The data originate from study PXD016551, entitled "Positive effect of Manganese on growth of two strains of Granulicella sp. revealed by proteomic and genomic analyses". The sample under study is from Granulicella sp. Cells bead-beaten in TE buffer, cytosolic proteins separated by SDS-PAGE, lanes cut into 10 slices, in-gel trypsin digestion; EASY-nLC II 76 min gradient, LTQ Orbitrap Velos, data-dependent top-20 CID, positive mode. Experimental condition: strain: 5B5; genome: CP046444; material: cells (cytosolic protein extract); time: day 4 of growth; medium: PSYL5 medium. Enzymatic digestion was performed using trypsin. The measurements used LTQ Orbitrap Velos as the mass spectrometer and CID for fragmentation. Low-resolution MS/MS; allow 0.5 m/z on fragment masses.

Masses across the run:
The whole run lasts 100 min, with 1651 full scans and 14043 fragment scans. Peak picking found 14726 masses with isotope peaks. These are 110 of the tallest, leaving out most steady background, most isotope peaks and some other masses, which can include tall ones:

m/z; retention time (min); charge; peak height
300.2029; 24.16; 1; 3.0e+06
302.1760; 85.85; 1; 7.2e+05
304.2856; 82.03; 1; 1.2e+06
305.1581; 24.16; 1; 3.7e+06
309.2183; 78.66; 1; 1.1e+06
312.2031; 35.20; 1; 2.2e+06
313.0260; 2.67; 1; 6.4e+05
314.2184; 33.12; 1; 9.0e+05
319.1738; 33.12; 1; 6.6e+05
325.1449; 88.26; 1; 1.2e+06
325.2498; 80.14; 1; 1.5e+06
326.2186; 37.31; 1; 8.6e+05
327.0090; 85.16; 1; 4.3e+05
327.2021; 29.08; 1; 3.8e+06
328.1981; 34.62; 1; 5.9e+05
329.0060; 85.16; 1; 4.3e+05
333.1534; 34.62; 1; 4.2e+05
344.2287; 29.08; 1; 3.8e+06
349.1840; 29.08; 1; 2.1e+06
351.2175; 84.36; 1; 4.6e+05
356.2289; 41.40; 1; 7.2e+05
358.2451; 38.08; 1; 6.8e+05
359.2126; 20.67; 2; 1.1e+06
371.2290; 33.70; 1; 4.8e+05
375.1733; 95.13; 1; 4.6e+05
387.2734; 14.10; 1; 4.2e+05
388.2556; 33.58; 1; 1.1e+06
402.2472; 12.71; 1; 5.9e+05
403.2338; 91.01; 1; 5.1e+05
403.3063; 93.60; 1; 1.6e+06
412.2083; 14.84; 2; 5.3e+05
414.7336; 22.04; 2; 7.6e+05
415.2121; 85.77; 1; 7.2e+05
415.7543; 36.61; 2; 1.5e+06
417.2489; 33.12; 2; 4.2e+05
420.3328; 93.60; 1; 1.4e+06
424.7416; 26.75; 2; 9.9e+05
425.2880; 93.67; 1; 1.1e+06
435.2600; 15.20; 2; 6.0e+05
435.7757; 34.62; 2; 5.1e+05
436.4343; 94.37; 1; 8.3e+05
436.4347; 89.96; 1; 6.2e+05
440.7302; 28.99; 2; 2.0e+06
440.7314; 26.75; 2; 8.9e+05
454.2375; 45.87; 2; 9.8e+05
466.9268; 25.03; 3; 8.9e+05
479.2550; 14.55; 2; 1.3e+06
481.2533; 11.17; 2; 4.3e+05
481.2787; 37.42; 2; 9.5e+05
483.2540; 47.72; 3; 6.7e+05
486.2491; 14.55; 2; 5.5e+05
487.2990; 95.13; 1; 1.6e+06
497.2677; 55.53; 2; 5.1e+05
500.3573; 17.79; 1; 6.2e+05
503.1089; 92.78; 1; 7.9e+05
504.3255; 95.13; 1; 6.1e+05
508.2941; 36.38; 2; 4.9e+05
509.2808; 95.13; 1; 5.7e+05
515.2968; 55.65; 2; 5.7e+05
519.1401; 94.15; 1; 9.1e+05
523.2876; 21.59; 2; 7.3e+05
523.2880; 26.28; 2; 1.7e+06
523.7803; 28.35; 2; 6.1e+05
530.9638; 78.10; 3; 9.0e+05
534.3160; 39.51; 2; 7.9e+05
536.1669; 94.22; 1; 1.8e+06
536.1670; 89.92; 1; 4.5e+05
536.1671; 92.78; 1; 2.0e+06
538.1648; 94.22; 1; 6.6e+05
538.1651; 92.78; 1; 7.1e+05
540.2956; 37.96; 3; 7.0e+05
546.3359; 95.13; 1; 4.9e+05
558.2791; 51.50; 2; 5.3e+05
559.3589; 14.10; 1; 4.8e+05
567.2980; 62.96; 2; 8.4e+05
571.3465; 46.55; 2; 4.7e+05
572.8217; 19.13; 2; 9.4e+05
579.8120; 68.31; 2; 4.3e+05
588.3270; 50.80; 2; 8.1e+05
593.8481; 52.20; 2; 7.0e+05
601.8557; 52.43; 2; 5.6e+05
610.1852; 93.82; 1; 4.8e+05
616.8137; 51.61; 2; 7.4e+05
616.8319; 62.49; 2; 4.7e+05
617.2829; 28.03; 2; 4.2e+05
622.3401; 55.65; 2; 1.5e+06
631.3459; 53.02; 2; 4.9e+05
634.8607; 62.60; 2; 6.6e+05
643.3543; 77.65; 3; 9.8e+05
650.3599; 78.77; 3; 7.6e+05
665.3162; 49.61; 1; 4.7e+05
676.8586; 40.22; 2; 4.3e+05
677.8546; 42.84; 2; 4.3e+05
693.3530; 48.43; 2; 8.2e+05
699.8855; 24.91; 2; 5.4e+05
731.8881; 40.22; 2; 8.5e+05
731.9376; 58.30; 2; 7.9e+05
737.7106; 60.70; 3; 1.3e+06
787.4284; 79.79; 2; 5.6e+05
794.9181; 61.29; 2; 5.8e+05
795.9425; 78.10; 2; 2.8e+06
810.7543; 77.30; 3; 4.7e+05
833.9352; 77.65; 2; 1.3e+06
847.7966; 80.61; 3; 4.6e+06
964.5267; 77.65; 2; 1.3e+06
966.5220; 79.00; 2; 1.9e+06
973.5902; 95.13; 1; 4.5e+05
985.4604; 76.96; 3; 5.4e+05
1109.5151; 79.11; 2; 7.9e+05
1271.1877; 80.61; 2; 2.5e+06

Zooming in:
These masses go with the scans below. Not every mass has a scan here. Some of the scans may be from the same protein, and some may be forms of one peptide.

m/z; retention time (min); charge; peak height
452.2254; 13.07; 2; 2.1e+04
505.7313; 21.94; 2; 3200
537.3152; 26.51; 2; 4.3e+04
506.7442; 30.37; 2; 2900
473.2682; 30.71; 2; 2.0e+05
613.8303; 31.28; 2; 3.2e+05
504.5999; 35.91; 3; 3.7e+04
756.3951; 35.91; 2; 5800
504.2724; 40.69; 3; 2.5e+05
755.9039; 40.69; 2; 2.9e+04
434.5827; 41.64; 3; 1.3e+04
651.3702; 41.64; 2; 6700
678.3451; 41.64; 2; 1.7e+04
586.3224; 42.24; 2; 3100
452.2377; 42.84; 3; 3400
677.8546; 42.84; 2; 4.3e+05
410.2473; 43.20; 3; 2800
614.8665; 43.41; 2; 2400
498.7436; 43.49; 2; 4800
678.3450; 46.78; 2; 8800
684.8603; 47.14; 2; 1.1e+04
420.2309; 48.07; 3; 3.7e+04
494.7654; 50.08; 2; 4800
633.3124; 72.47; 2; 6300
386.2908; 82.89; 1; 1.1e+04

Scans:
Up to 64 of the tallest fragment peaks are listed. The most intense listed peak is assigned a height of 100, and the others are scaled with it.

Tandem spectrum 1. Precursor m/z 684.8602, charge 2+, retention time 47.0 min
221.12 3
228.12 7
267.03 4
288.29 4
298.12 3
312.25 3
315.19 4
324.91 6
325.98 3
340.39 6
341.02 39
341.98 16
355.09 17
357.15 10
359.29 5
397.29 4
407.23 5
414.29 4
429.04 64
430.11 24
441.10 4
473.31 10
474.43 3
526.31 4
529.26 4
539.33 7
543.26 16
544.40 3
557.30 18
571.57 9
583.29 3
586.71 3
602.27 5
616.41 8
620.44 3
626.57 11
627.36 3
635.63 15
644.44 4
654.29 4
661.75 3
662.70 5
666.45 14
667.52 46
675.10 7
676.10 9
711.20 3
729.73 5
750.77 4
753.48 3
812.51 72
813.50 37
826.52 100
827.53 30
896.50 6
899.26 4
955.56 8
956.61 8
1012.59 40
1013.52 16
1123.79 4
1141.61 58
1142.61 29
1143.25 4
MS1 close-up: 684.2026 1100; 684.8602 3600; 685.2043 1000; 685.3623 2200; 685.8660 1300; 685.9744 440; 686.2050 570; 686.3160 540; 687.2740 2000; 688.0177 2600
Ions assigned:
| m/z | ion |
|---|---|
| 826.52 | y7 |
| 1141.61 | y10 |
| 1012.59 | y9 |
| 827.53 | y7 isotope |
| 1142.61 | y10 isotope |
| 543.26 | b5 |
| 1013.52 | y9 isotope |
| 635.63 | y11^2 |
| 626.57 | y11-18^2 |
| 473.31 | y4 |
| 357.15 | b3 |
| 676.10 | parent-18^2 |
| 571.57 | y10^2 |
| 616.41 | y5 |
| 955.56 | y8 |
| 228.12 | b2 |
| 896.50 | b8 |
| 359.29 | y3 |
| 526.31 | b5-17 |
| 414.29 | b4 |
| 397.29 | b4-17 |
| 288.29 | y2 |
| 753.48 | b7 |
| 544.40 | b5 isotope |
| 474.43 | y4 isotope |
Matches:
1. VQEGEPLE(me)NALR	0.55
2. VQEGE(me)PLENALR	0.30
The peaks do not settle the modification site.
Source protein: Small ribosomal subunit protein bS21 (rpsU, A0A7W7ZC72, Granulicella aggregans)

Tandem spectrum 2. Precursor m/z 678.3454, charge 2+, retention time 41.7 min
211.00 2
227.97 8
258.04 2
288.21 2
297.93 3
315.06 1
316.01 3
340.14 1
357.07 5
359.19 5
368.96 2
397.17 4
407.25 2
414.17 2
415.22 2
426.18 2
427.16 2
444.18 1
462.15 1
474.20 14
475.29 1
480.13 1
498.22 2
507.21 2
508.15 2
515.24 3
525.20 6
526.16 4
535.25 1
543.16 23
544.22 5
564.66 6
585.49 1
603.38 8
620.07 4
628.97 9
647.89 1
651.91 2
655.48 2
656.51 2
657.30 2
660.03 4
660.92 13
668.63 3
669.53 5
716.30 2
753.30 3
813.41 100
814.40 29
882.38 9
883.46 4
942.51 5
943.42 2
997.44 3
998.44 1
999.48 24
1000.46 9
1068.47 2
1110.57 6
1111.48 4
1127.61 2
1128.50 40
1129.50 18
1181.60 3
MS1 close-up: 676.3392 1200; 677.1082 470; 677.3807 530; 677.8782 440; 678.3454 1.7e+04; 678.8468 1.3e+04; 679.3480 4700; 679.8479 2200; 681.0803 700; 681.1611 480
Ions assigned:
| m/z | ion |
|---|---|
| 813.41 | y7 |
| 1128.50 | y10 |
| 814.40 | y7 isotope |
| 999.48 | y9 |
| 543.16 | b5 |
| 1129.50 | y10 isotope |
| 474.20 | y4 |
| 628.97 | y11^2 |
| 882.38 | b8 |
| 1000.46 | y9 isotope |
| 227.97 | b2 |
| 603.38 | y5 |
| 564.66 | y10^2 |
| 525.20 | b5-18 |
| 1110.57 | y10-18 |
| 357.07 | b3 |
| 544.22 | b5 isotope |
| 942.51 | y8 |
| 359.19 | y3 |
| 883.46 | b8 isotope |
| 397.17 | b4-17 |
| 997.44 | b9 |
| 753.30 | b7 |
| 1181.60 | b11 |
| 515.24 | a5 |
| 943.42 | y8 isotope |
| 211.00 | b2-17 |
| 1068.47 | b10 |
| 407.25 | y7^2 |
| 414.17 | b4 |
| 475.29 | y4 isotope |
| 998.44 | b9 isotope |
| 340.14 | b3-17 |
Matches:
1. VQEGEPLEN(deam)ALR	0.99
Source protein: Small ribosomal subunit protein bS21 (rpsU, A0A7W7ZC72, Granulicella aggregans)

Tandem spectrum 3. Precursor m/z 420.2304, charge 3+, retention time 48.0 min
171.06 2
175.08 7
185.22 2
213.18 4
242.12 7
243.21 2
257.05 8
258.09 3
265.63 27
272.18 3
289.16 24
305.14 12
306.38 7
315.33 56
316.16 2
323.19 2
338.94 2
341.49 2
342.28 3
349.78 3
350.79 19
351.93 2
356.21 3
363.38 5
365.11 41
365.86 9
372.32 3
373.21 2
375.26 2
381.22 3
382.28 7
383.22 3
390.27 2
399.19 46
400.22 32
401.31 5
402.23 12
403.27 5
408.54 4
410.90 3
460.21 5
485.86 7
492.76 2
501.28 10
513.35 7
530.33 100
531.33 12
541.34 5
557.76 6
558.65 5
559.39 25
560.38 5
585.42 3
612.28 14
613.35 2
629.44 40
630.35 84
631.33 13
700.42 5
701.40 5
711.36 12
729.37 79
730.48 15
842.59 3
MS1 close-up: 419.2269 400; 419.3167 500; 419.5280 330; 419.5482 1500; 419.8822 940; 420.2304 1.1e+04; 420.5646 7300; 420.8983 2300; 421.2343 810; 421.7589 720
Ions assigned:
| m/z | ion |
|---|---|
| 630.35 | y6 |
| 729.37 | y7 or b8 |
| 399.19 | y4-17 |
| 365.11 | y7^2 or b8^2 |
| 265.63 | b6^2 or y5^2 |
| 612.28 | y6-18 |
| 631.33 | y6 isotope |
| 711.36 | b8-18 or y7-18 |
| 485.86 | y10^2 |
| 842.59 | b9 |
| 613.35 | y6-18 isotope |
Matches:
1. GTELAGVTLDPGK selected as M+1	0.35
Source protein: DNA gyrase subunit A (gyrA, A0A4Q0T8T7, Granulicella sibirica), if the peptide is right

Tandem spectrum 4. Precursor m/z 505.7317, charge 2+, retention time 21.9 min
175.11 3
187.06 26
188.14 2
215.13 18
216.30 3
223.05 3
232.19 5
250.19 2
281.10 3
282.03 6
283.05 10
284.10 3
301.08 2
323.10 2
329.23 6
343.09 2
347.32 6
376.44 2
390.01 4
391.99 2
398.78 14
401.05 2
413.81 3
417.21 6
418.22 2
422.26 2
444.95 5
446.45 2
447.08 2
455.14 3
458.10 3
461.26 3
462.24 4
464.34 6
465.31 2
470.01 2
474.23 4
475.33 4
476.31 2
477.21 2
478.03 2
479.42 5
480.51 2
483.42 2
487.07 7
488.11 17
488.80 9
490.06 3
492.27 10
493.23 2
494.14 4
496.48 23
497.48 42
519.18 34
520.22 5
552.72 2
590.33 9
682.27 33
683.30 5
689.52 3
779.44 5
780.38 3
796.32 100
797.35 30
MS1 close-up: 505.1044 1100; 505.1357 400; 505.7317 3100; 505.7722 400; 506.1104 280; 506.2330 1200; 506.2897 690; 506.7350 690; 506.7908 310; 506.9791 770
Ions assigned:
| m/z | ion |
|---|---|
| 796.32 | y7 |
| 519.18 | y5 |
| 682.27 | y6 |
| 797.35 | y7 isotope |
| 187.06 | a2 |
| 496.48 | parent-18^2 |
| 215.13 | b2 |
| 398.78 | y7^2 |
| 492.27 | b4 |
| 347.32 | y3 |
| 329.23 | b3 |
| 520.22 | y5 isotope |
| 232.19 | y2 |
| 683.30 | y6 isotope |
| 779.44 | b7 |
| 475.33 | b4-17 |
| 474.23 | b4-18 |
| 462.24 | y4 |
| 175.11 | y1 |
| 780.38 | b7 isotope |
| 493.23 | b4 isotope |
| 476.31 | b4-17 isotope |
Matches:
1. TLNYGDDGR	0.99
Source protein: 1,4-dihydroxy-6-naphtoate synthase (mqnD, A0A4V1L5F2, Granulicella sibirica)

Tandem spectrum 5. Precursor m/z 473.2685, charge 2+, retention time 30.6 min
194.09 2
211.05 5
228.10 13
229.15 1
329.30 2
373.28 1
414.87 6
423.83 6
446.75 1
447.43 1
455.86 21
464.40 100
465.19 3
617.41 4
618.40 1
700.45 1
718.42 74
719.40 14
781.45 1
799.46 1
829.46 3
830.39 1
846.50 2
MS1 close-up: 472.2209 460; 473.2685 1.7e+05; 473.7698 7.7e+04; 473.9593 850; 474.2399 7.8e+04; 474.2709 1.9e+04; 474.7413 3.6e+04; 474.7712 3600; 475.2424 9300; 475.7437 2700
Ions assigned:
| m/z | ion |
|---|---|
| 464.40 | parent-18^2 |
| 718.42 | y6 |
| 719.40 | y6 isotope |
| 228.10 | b2 |
| 423.83 | y7^2 |
| 414.87 | y7-18^2 |
| 211.05 | b2-17 |
| 617.41 | y5 |
| 829.46 | y7-17 |
| 846.50 | y7 |
| 373.28 | y3 |
| 700.45 | y6-18 |
| 799.46 | b7 |
| 781.45 | b7-18 |
| 618.40 | y5 isotope |
| 830.39 | y7-17 isotope |
Matches:
1. VQTEDIIK	0.99
Source protein: Small ribosomal subunit protein bS21 (rpsU, A0A7W7ZC72, Granulicella aggregans)

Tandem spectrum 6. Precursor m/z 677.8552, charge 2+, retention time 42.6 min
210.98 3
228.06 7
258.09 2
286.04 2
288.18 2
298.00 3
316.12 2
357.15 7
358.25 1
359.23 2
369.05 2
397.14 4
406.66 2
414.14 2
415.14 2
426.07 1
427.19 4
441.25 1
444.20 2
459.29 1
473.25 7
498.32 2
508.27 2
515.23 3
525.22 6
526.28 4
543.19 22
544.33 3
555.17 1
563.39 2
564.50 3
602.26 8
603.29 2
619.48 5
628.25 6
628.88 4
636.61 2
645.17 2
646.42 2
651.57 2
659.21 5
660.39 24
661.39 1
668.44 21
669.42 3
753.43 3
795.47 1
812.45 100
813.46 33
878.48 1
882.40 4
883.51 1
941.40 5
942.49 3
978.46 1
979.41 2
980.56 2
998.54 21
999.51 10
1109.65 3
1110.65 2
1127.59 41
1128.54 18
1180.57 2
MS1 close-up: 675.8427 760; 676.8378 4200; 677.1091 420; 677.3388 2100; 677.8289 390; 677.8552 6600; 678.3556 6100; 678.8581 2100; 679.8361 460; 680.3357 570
Against scan 2, the neutral mass is about 0.98 Da lighter. Recurring here: scan 2's b2, b3, b4, b5, b7, b8, y3 and y10^2.
Ions assigned:
| m/z | ion |
|---|---|
| 812.45 | y7 |
| 1127.59 | y10 |
| 813.46 | y7 isotope |
| 543.19 | b5 |
| 998.54 | y9 |
| 668.44 | parent-18^2 |
| 1128.54 | y10 isotope |
| 999.51 | y9 isotope |
| 602.26 | y5 |
| 228.06 | b2 |
| 473.25 | y4 |
| 357.15 | b3 |
| 628.25 | y11^2 |
| 525.22 | b5-18 |
| 941.40 | y8 |
| 882.40 | b8 |
| 397.14 | b4-17 |
| 564.50 | y10^2 |
| 544.33 | b5 isotope |
| 1109.65 | y10-18 |
| 753.43 | b7 |
| 515.23 | a5 |
| 210.98 | b2-17 |
| 942.49 | y8 isotope |
| 414.14 | b4 |
| 979.41 | b9-17 |
| 1180.57 | b11 |
| 359.23 | y3 |
| 1110.65 | y10-18 isotope |
| 288.18 | y2 |
| 603.29 | y5 isotope |
| 883.51 | b8 isotope |
| 358.25 | b3 isotope |
| 978.46 | b9-18 |
Matches:
1. VQEGEPLENALR	0.99
Source protein: Small ribosomal subunit protein bS21 (rpsU, A0A7W7ZC72, Granulicella aggregans)

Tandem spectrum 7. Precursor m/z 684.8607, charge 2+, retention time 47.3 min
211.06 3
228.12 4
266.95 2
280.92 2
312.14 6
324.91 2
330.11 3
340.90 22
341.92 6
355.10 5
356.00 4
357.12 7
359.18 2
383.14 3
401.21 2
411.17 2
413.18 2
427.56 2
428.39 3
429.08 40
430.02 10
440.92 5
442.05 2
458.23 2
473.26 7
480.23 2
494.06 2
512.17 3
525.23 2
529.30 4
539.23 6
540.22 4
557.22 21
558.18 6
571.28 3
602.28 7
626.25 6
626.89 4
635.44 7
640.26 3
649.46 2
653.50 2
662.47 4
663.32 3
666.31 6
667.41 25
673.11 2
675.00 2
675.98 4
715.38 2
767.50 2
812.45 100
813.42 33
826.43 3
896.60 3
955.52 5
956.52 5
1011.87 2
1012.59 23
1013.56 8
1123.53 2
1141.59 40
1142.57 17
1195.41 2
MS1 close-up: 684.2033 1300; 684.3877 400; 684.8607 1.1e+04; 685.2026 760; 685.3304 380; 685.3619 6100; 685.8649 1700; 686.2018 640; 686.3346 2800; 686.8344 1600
Compared with scan 6, this peptide measures about 14.01 Da heavier. Shared peaks include scan 6's b2, b3, y3, y4, y5 and y7. Shifted by that mass: scan 6's b5 to 557.22, b7 to 767.50, y8 to 955.52, y9 to 1012.59, y10 to 1141.59.
Ions assigned:
| m/z | ion |
|---|---|
| 812.45 | y7 |
| 1141.59 | y10 |
| 813.42 | y7 isotope |
| 1012.59 | y9 |
| 557.22 | b5 |
| 1142.57 | y10 isotope |
| 1013.56 | y9 isotope |
| 473.26 | y4 |
| 602.28 | y5 |
| 357.12 | b3 |
| 635.44 | y11^2 |
| 539.23 | b5-18 |
| 558.18 | b5 isotope |
| 955.52 | y8 |
| 228.12 | b2 |
| 529.30 | a5 |
| 675.98 | parent-18^2 |
| 571.28 | y10^2 |
| 211.06 | b2-17 |
| 1123.53 | y10-18 |
| 767.50 | b7 |
| 359.18 | y3 |
Matches:
1. VQEGE(me)PLENALR	0.90
Source protein: Small ribosomal subunit protein bS21 (rpsU, A0A7W7ZC72, Granulicella aggregans)

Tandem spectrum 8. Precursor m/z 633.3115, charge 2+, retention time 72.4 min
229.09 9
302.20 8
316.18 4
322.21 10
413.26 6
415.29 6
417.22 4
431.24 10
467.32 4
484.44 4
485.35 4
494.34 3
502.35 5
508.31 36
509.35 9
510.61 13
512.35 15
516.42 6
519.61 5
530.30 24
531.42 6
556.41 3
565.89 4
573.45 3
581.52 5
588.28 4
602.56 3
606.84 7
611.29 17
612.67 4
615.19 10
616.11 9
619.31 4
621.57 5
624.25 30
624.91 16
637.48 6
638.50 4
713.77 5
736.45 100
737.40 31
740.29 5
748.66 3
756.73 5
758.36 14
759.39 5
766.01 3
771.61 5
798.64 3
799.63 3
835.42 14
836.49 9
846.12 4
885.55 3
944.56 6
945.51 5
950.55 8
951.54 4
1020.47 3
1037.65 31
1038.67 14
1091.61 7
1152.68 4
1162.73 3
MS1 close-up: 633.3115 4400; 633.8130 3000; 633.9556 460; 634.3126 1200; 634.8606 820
Ions assigned:
| m/z | ion |
|---|---|
| 736.45 | y5 |
| 508.31 | y3 |
| 1037.65 | y8 |
| 737.40 | y5 isotope |
| 624.25 | parent-18^2 |
| 530.30 | b5 |
| 611.29 | b6-18 |
| 512.35 | b5-18 |
| 1038.67 | y8 isotope |
| 758.36 | b7 |
| 835.42 | y6 |
| 322.21 | y2 |
| 431.24 | b4 |
| 509.35 | y3 isotope |
| 836.49 | y6 isotope |
| 229.09 | b2 |
| 950.55 | y7 |
| 1091.61 | b9 |
| 944.56 | b8 |
| 531.42 | b5 isotope |
| 413.26 | b4-18 |
| 637.48 | y4 |
| 759.39 | b7 isotope |
| 945.51 | b8 isotope |
| 1152.68 | y9 |
| 619.31 | y4-18 |
| 951.54 | y7 isotope |
| 316.18 | b3 |
| 1020.47 | y8-17 |
Matches:
1. LDSDVVEWFR	0.99
Source protein: Uncharacterized protein (DUF4415 family) (HDF16_000222, A0A7W7Z942, Granulicella aggregans)

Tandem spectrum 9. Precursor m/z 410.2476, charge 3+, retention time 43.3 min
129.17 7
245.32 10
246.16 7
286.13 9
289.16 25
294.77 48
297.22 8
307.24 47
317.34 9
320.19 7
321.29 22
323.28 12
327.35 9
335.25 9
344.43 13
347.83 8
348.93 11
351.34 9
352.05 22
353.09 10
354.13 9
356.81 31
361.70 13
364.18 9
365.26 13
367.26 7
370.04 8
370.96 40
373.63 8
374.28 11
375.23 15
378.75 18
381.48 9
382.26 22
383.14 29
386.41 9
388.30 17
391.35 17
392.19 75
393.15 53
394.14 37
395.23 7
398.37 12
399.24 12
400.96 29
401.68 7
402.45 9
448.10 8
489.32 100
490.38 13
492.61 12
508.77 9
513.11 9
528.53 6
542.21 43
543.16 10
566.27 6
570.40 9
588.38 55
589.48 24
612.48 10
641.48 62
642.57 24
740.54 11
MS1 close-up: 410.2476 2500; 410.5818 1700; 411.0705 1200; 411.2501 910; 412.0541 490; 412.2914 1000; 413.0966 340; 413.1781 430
Ions assigned:
| m/z | ion |
|---|---|
| 489.32 | y5 |
| 641.48 | b7 |
| 588.38 | y6 |
| 294.77 | y6^2 |
| 542.21 | b6 or b12^2 |
| 370.96 | b8^2 |
| 589.48 | y6 isotope |
| 642.57 | b7 isotope |
| 321.29 | b7^2 |
| 388.30 | y4 |
| 490.38 | y5 isotope |
| 344.43 | y7^2 |
| 399.24 | a5 |
| 740.54 | b8 |
| 245.32 | y5^2 |
| 317.34 | y3 |
| 401.68 | y8^2 |
Matches:
1. KAGLGDVVTAAVK	0.99
Source protein: Large ribosomal subunit protein uL14 (rplN, A0A7W7ZA48, Granulicella aggregans)

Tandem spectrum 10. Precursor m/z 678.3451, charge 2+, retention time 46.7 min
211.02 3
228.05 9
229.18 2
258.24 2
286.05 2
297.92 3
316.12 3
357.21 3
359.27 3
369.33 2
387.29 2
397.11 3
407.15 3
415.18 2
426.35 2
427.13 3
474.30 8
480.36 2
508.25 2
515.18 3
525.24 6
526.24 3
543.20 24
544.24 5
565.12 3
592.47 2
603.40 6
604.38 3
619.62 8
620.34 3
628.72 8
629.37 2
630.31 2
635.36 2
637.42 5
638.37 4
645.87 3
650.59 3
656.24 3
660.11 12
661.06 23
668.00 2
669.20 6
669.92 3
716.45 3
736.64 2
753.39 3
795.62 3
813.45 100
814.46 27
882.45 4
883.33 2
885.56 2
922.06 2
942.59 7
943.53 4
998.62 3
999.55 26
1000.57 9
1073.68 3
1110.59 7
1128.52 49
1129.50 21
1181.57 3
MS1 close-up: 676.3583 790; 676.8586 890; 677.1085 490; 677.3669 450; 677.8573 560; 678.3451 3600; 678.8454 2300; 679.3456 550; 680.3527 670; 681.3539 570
The same precursor as scan 2, but 5 min later. The peaks in common include scan 2's y3, y4, y5, y7, y8, y9, y10 and y11^2.
Ions assigned:
| m/z | ion |
|---|---|
| 813.45 | y7 |
| 1128.52 | y10 |
| 814.46 | y7 isotope |
| 999.55 | y9 |
| 543.20 | b5 |
| 1129.50 | y10 isotope |
| 1000.57 | y9 isotope |
| 228.05 | b2 |
| 628.72 | y11^2 |
| 474.30 | y4 |
| 942.59 | y8 |
| 1110.59 | y10-18 |
| 525.24 | b5-18 |
| 603.40 | y5 |
| 544.24 | b5 isotope |
| 943.53 | y8 isotope |
| 882.45 | b8 |
| 515.18 | a5 |
| 753.39 | b7 |
| 357.21 | b3 |
| 1181.57 | b11 |
| 359.27 | y3 |
| 716.45 | y6 |
| 604.38 | y5 isotope |
| 211.02 | b2-17 |
| 397.11 | b4-17 |
| 883.33 | b8 isotope |
Matches:
1. VQEGEPLEN(deam)ALR	0.98
Source protein: Small ribosomal subunit protein bS21 (rpsU, A0A7W7ZC72, Granulicella aggregans)

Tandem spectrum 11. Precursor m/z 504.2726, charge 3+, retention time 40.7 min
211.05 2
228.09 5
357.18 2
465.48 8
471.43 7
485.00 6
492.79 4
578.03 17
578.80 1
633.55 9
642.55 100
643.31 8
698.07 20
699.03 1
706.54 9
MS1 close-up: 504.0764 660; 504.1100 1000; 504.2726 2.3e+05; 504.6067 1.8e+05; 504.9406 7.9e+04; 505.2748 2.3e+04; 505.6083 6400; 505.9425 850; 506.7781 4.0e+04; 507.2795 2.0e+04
Compared with scan 6, this peptide measures about 156.10 Da heavier. Shared peaks include scan 6's b2 and b3. Moved by the same mass, divided by the ion's charge: that scan's y10^2 to 642.55 (y11^2 here), y11^2 to 706.54 (y12^2 here).
Ions assigned:
| m/z | ion |
|---|---|
| 642.55 | y11^2 |
| 578.03 | y10^2 |
| 706.54 | y12^2 |
| 633.55 | y11-18^2 |
| 471.43 | y12^3 |
| 485.00 | y8^2 |
| 228.09 | b2 |
| 211.05 | b2-17 |
| 357.18 | b3 |
Matches:
1. VQEGEPLENALRR	0.90
Source protein: Small ribosomal subunit protein bS21 (rpsU, A0A7W7ZC72, Granulicella aggregans)

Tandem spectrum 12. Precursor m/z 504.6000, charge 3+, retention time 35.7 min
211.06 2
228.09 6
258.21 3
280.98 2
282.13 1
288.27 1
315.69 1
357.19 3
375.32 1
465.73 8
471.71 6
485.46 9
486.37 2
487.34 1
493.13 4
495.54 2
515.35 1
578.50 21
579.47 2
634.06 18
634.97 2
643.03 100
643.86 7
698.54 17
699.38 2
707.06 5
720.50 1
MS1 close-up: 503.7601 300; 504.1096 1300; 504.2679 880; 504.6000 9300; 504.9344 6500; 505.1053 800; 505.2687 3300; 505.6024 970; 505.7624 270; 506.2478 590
Relative to scan 11, this peptide measures about 0.98 Da heavier. Recurring here: that scan's b2, b3, y8^2, y10^2, y11^2 and y12^3.
Ions assigned:
| m/z | ion |
|---|---|
| 643.03 | y11^2 |
| 578.50 | y10^2 |
| 634.06 | y11-18^2 |
| 485.46 | y8^2 |
| 471.71 | y12^3 |
| 228.09 | b2 |
| 707.06 | y12^2 |
| 258.21 | y4^2 |
| 357.19 | b3 |
| 211.06 | b2-17 |
Matches:
1. VQEGEPLEN(deam)ALRR	0.98
Source protein: Small ribosomal subunit protein bS21 (rpsU, A0A7W7ZC72, Granulicella aggregans)

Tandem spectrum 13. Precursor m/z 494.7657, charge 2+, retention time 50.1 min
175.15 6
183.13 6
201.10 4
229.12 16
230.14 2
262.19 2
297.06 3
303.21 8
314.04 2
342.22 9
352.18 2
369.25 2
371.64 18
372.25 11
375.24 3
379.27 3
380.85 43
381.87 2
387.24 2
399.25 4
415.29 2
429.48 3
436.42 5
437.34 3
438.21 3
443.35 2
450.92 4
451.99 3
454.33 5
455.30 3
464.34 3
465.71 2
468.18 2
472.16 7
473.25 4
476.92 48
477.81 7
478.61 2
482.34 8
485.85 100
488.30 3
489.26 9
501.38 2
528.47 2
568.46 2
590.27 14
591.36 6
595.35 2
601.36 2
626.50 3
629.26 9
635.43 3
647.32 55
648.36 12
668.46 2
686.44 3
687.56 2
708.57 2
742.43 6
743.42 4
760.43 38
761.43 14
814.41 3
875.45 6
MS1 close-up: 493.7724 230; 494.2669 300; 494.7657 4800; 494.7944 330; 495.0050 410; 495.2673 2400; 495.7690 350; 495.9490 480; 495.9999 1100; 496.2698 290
Ions assigned:
| m/z | ion |
|---|---|
| 485.85 | parent-18^2 |
| 647.32 | y5 |
| 380.85 | y6^2 |
| 760.43 | y6 |
| 371.64 | y6-18^2 |
| 229.12 | b2 |
| 590.27 | y4 |
| 761.43 | y6 isotope |
| 648.36 | y5 isotope |
| 342.22 | b3 |
| 489.26 | y3 |
| 629.26 | y5-18 |
| 482.34 | b5-18 |
| 303.21 | y2 |
| 742.43 | y6-18 |
| 875.45 | y7 |
| 175.15 | y1 |
| 591.36 | y4 isotope |
| 201.10 | a2 |
| 399.25 | b4 |
| 438.21 | y7^2 |
| 686.44 | b6 |
| 814.41 | b7 |
Matches:
1. LDLGTWQR	0.99
Source protein: Secondary thiamine-phosphate synthase enzyme (HDF16_000711, A0A7W8E222, Granulicella aggregans)

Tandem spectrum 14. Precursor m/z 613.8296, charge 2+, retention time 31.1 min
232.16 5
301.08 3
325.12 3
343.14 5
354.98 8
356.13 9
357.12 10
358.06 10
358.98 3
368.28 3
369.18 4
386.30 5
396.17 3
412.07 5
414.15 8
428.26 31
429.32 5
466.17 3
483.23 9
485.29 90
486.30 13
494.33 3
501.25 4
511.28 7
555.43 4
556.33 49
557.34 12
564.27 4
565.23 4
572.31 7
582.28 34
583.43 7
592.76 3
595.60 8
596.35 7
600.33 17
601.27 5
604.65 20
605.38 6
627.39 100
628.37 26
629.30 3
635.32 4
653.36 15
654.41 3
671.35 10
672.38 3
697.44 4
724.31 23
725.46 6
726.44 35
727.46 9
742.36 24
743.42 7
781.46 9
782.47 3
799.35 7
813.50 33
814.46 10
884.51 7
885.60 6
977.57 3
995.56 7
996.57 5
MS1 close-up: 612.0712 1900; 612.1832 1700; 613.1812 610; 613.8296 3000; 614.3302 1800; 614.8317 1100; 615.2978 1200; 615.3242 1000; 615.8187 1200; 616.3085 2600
Ions assigned: no ion series assigned
Matches: no peptide assigned

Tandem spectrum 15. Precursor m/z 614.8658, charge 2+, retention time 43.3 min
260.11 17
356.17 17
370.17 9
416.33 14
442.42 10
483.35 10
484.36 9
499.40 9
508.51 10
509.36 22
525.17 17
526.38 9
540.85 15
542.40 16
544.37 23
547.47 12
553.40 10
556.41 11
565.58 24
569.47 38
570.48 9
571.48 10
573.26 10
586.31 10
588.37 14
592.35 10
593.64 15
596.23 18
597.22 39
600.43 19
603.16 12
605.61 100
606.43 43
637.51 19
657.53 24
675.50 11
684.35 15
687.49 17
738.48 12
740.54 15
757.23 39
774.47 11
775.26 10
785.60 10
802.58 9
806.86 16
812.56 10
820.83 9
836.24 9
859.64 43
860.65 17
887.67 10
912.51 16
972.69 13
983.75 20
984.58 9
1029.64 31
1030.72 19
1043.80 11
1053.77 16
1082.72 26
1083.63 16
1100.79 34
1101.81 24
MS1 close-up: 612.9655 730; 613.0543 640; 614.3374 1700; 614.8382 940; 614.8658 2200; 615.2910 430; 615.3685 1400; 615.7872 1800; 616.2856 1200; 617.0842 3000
Ions assigned:
| m/z | ion |
|---|---|
| 605.61 | parent-18^2 |
| 859.64 | y9 |
| 1100.79 | y12 |
| 1029.64 | y11 |
| 1082.72 | b12 |
| 1101.81 | y12 isotope |
| 983.75 | b11 |
| 1030.72 | y11 isotope |
| 860.65 | y9 isotope |
| 687.49 | y7 |
| 542.40 | b6 |
| 912.51 | b10 |
| 1083.63 | b12 isotope |
| 740.54 | b8 |
| 588.37 | y6 |
| 972.69 | y10 |
| 571.48 | y6-17 |
| 984.58 | b11 isotope |
| 802.58 | y8 |
Matches:
1. KAGLGDVVTAAVK	0.99
Source protein: Large ribosomal subunit protein uL14 (rplN, A0A7W7ZA48, Granulicella aggregans)

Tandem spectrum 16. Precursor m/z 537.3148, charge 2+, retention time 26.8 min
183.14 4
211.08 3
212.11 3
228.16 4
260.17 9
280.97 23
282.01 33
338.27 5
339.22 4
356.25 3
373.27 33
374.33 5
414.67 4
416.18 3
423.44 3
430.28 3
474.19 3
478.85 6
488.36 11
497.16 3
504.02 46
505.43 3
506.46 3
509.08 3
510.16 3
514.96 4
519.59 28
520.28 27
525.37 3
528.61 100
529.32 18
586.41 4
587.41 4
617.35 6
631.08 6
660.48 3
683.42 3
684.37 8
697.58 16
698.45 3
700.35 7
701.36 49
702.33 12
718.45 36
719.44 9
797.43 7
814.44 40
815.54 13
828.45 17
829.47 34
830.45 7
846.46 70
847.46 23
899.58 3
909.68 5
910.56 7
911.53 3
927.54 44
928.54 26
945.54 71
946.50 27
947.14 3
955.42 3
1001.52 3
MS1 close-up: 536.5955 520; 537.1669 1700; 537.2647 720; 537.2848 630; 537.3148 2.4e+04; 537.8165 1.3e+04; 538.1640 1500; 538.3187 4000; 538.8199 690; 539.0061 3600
Against scan 5, this peptide measures about 128.09 Da heavier. The peaks in common include that scan's y3, y5, y6 and y7. Moved by the same mass: scan 5's b7 to 927.54 (b8 here).
Ions assigned:
| m/z | ion |
|---|---|
| 528.61 | parent-18^2 |
| 945.54 | y8 |
| 846.46 | y7 |
| 701.36 | b6 |
| 927.54 | b8 |
| 814.44 | b7 |
| 718.45 | y6 |
| 829.47 | y7-17 |
| 373.27 | y3 |
| 946.50 | y8 isotope |
| 847.46 | y7 isotope |
| 828.45 | y7-18 |
| 815.54 | b7 isotope |
| 702.33 | b6 isotope |
| 488.36 | y4 |
| 260.17 | y2 |
| 719.44 | y6 isotope |
| 684.37 | b6-17 |
| 797.43 | b7-17 |
| 830.45 | y7-17 isotope |
| 700.35 | y6-18 |
| 910.56 | b8-17 |
| 617.35 | y5 |
| 374.33 | y3 isotope |
| 338.27 | b3-18 |
| 228.16 | b2 |
| 586.41 | b5 |
| 683.42 | b6-18 |
| 211.08 | b2-17 |
| 899.58 | a8 |
| 911.53 | b8-17 isotope |
Matches:
1. KVQTEDIIK	0.99
Source protein: Small ribosomal subunit protein bS21 (rpsU, A0A7W7ZC72, Granulicella aggregans)

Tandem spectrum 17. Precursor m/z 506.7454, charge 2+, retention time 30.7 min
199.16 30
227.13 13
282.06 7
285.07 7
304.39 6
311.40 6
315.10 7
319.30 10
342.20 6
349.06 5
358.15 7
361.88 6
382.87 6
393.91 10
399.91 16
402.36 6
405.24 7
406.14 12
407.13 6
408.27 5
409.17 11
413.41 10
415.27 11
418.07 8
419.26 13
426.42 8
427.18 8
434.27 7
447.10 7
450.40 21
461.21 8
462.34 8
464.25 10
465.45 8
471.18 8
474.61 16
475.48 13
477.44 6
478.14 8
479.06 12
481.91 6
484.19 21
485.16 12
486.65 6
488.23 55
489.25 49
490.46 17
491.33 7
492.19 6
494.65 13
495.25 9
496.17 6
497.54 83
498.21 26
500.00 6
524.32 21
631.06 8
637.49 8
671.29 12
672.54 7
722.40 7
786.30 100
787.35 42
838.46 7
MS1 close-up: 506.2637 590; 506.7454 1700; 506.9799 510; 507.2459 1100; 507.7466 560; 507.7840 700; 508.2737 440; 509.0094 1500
Ions assigned: no ion series assigned
Matches: none found

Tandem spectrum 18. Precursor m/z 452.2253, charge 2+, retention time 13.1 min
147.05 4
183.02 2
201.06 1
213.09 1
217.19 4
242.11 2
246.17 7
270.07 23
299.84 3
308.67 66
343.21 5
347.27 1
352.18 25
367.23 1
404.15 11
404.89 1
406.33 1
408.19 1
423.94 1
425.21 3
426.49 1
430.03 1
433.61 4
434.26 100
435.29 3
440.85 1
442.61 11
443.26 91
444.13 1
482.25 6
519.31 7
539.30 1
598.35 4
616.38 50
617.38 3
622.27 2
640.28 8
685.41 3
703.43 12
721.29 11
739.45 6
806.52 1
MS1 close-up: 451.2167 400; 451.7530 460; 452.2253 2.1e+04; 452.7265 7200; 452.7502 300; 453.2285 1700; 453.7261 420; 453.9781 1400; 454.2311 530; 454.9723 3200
Ions assigned:
| m/z | ion |
|---|---|
| 443.26 | parent-18^2 |
| 308.67 | y6^2 |
| 616.38 | y6 |
| 352.18 | y7^2 |
| 270.07 | b3-18 |
| 703.43 | y7 |
| 404.15 | y4 |
| 640.28 | b7-18 |
| 246.17 | y2 |
| 519.31 | y5 |
| 482.25 | b5-18 |
| 739.45 | b8-18 |
| 343.21 | y7-18^2 |
| 598.35 | y6-18 |
| 147.05 | y1 |
| 685.41 | y7-18 |
| 617.38 | y6 isotope |
| 183.02 | b2-18 |
Matches:
1. EASPDGTVK	0.99
Source protein: Large ribosomal subunit protein uL14 (rplN, A0A7W7ZA48, Granulicella aggregans)

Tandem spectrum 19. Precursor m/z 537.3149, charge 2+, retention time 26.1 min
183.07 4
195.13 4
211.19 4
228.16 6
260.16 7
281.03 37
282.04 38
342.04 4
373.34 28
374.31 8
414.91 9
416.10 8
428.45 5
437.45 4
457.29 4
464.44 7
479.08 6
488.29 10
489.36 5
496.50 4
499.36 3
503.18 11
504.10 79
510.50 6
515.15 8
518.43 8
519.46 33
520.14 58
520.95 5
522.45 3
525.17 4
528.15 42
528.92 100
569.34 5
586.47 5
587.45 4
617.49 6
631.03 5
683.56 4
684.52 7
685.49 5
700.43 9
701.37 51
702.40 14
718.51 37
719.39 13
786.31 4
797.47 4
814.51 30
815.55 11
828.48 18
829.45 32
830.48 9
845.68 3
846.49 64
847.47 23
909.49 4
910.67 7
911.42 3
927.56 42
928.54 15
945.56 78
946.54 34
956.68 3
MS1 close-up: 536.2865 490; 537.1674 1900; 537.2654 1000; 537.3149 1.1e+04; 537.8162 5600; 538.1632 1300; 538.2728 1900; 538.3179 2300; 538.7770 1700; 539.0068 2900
Same precursor as scan 16. Shared peaks include that scan's b8, y2, y3, y4, y5, y6, y7 and y8.
Ions assigned:
| m/z | ion |
|---|---|
| 945.56 | y8 |
| 846.49 | y7 |
| 701.37 | b6 |
| 927.56 | b8 |
| 528.15 | parent-18^2 |
| 718.51 | y6 |
| 946.54 | y8 isotope |
| 814.51 | b7 |
| 373.34 | y3 |
| 847.47 | y7 isotope |
| 828.48 | y7-18 |
| 702.40 | b6 isotope |
| 719.39 | y6 isotope |
| 815.55 | b7 isotope |
| 488.29 | y4 |
| 700.43 | y6-18 |
| 414.91 | y7-18^2 |
| 374.31 | y3 isotope |
| 260.16 | y2 |
| 617.49 | y5 |
| 228.16 | b2 |
| 569.34 | b5-17 |
| 586.47 | b5 |
| 909.49 | b8-18 |
| 457.29 | b4 |
| 797.47 | b7-17 |
| 211.19 | b2-17 |
Matches:
1. KVQTEDIIK	0.99
Source protein: Small ribosomal subunit protein bS21 (rpsU, A0A7W7ZC72, Granulicella aggregans)

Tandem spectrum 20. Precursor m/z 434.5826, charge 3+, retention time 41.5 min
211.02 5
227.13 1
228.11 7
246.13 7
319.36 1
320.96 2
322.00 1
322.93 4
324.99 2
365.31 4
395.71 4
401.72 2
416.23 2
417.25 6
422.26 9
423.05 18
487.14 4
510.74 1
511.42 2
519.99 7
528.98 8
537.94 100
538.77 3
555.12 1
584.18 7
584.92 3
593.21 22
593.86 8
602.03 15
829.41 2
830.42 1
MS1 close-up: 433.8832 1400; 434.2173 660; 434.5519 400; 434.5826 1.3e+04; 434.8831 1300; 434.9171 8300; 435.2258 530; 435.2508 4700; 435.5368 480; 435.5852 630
Ions assigned:
| m/z | ion |
|---|---|
| 537.94 | y9^2 |
| 593.21 | y10-18^2 or y10-17^2 |
| 423.05 | y7^2 |
| 602.03 | y10^2 |
| 528.98 | b9^2 or y9-18^2 |
| 519.99 | b9-18^2 |
| 228.11 | b2 |
| 246.13 | y2 |
| 211.02 | b2-17 |
| 365.31 | y6^2 |
| 487.14 | y8^2 |
Matches:
1. VQTEDIIKEVK	0.99
Source protein: Small ribosomal subunit protein bS21 (rpsU, A0A7W7ZC72, Granulicella aggregans)

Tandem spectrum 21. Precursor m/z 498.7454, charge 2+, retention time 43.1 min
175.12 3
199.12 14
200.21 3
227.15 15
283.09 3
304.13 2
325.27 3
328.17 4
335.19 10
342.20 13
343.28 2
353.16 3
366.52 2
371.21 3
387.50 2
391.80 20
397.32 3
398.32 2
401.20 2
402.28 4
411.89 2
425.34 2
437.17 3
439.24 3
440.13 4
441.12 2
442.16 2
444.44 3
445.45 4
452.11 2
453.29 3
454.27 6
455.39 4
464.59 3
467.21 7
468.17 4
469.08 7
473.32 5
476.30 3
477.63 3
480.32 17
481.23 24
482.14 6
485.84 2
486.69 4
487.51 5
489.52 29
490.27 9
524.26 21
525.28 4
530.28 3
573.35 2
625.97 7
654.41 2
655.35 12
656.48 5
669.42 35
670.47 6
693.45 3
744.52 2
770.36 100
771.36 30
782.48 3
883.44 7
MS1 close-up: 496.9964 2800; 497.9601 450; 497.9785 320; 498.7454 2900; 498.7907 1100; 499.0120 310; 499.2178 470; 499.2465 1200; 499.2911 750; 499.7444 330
Ions assigned: no ion series assigned
Matches: not identified

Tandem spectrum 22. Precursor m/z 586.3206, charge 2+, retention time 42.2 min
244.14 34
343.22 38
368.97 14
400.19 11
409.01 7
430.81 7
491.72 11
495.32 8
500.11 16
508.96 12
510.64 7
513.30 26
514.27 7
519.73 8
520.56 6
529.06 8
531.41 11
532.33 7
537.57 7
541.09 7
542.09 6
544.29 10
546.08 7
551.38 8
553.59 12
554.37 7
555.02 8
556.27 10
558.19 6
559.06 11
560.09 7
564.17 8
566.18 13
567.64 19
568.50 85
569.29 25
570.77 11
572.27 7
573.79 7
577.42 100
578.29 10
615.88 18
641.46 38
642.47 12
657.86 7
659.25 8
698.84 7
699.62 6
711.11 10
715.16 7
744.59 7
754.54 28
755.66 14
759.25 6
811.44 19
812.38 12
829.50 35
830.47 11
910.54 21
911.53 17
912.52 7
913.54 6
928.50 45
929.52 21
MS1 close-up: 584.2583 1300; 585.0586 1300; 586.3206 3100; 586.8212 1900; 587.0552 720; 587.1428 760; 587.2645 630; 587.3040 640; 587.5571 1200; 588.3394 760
Ions assigned:
| m/z | ion |
|---|---|
| 577.42 | parent-18^2 |
| 928.50 | b10 |
| 641.46 | y6 |
| 343.22 | y3 |
| 829.50 | b9 |
| 244.14 | y2 |
| 754.54 | y7 |
| 513.30 | y5 or b6-18 |
| 929.52 | b10 isotope |
| 910.54 | b10-18 |
| 811.44 | b9-18 |
| 755.66 | y7 isotope |
| 642.47 | y6 isotope |
| 531.41 | b6 |
| 830.47 | b9 isotope |
| 400.19 | b5-18 |
| 529.06 | y11^2 |
| 495.32 | y5-18 |
| 659.25 | b7 |
Matches:
1. DGSGTIQGIVPK	0.99
Source protein: Asparagine--tRNA ligase (asnS, A0A4Q0T878, Granulicella sibirica)

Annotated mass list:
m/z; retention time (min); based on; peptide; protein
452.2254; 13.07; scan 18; EASPDGTVK; rplN
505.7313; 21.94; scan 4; TLNYGDDGR; mqnD
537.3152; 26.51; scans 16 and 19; KVQTEDIIK; rpsU
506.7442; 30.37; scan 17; unassigned; -
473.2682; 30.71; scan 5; VQTEDIIK; rpsU
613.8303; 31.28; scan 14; unassigned; -
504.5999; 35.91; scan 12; VQEGEPLEN(deam)ALRR; rpsU
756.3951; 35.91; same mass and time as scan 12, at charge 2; VQEGEPLEN(deam)ALRR; rpsU
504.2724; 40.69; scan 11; VQEGEPLENALRR; rpsU
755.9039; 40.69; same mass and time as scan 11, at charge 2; VQEGEPLENALRR; rpsU
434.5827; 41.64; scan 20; VQTEDIIKEVK; rpsU
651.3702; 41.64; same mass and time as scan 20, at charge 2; VQTEDIIKEVK; rpsU
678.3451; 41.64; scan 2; VQEGEPLEN(deam)ALR; rpsU
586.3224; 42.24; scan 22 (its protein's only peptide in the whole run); DGSGTIQGIVPK; asnS (rests on one peptide)
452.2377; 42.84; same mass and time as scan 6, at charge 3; VQEGEPLENALR; rpsU
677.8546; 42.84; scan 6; VQEGEPLENALR; rpsU
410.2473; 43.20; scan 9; KAGLGDVVTAAVK; rplN
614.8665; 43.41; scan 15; KAGLGDVVTAAVK; rplN
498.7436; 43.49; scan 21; unassigned; -
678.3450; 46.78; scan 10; VQEGEPLEN(deam)ALR; rpsU
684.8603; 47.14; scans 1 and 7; VQEGE(me)PLENALR; rpsU
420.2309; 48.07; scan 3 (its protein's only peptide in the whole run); GTELAGVTLDPGK selected as M+1 (only a guess); gyrA, if the peptide is right (rests on one peptide)
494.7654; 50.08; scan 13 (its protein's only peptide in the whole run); LDLGTWQR; Secondary thiamine-phosphate synthase enzyme (A0A7W8E222) (rests on one peptide)
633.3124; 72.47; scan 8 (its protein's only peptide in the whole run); LDSDVVEWFR; Uncharacterized protein (DUF4415 family) (A0A7W7Z942) (rests on one peptide)
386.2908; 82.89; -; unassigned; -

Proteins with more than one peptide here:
- Scans 1, 2, 5, 6, 7, 10, 11, 12, 16, 19 and 20: 5 peptides of Small ribosomal subunit protein bS21 (rpsU, A0A7W7ZC72, Granulicella aggregans). These scans cover residues 6-18 and 22-33 of its 65 residues.
- Scans 9, 15 and 18: 2 peptides of Large ribosomal subunit protein uL14 (rplN, A0A7W7ZA48, Granulicella aggregans). These scans cover residues 33-54 of its 123 residues.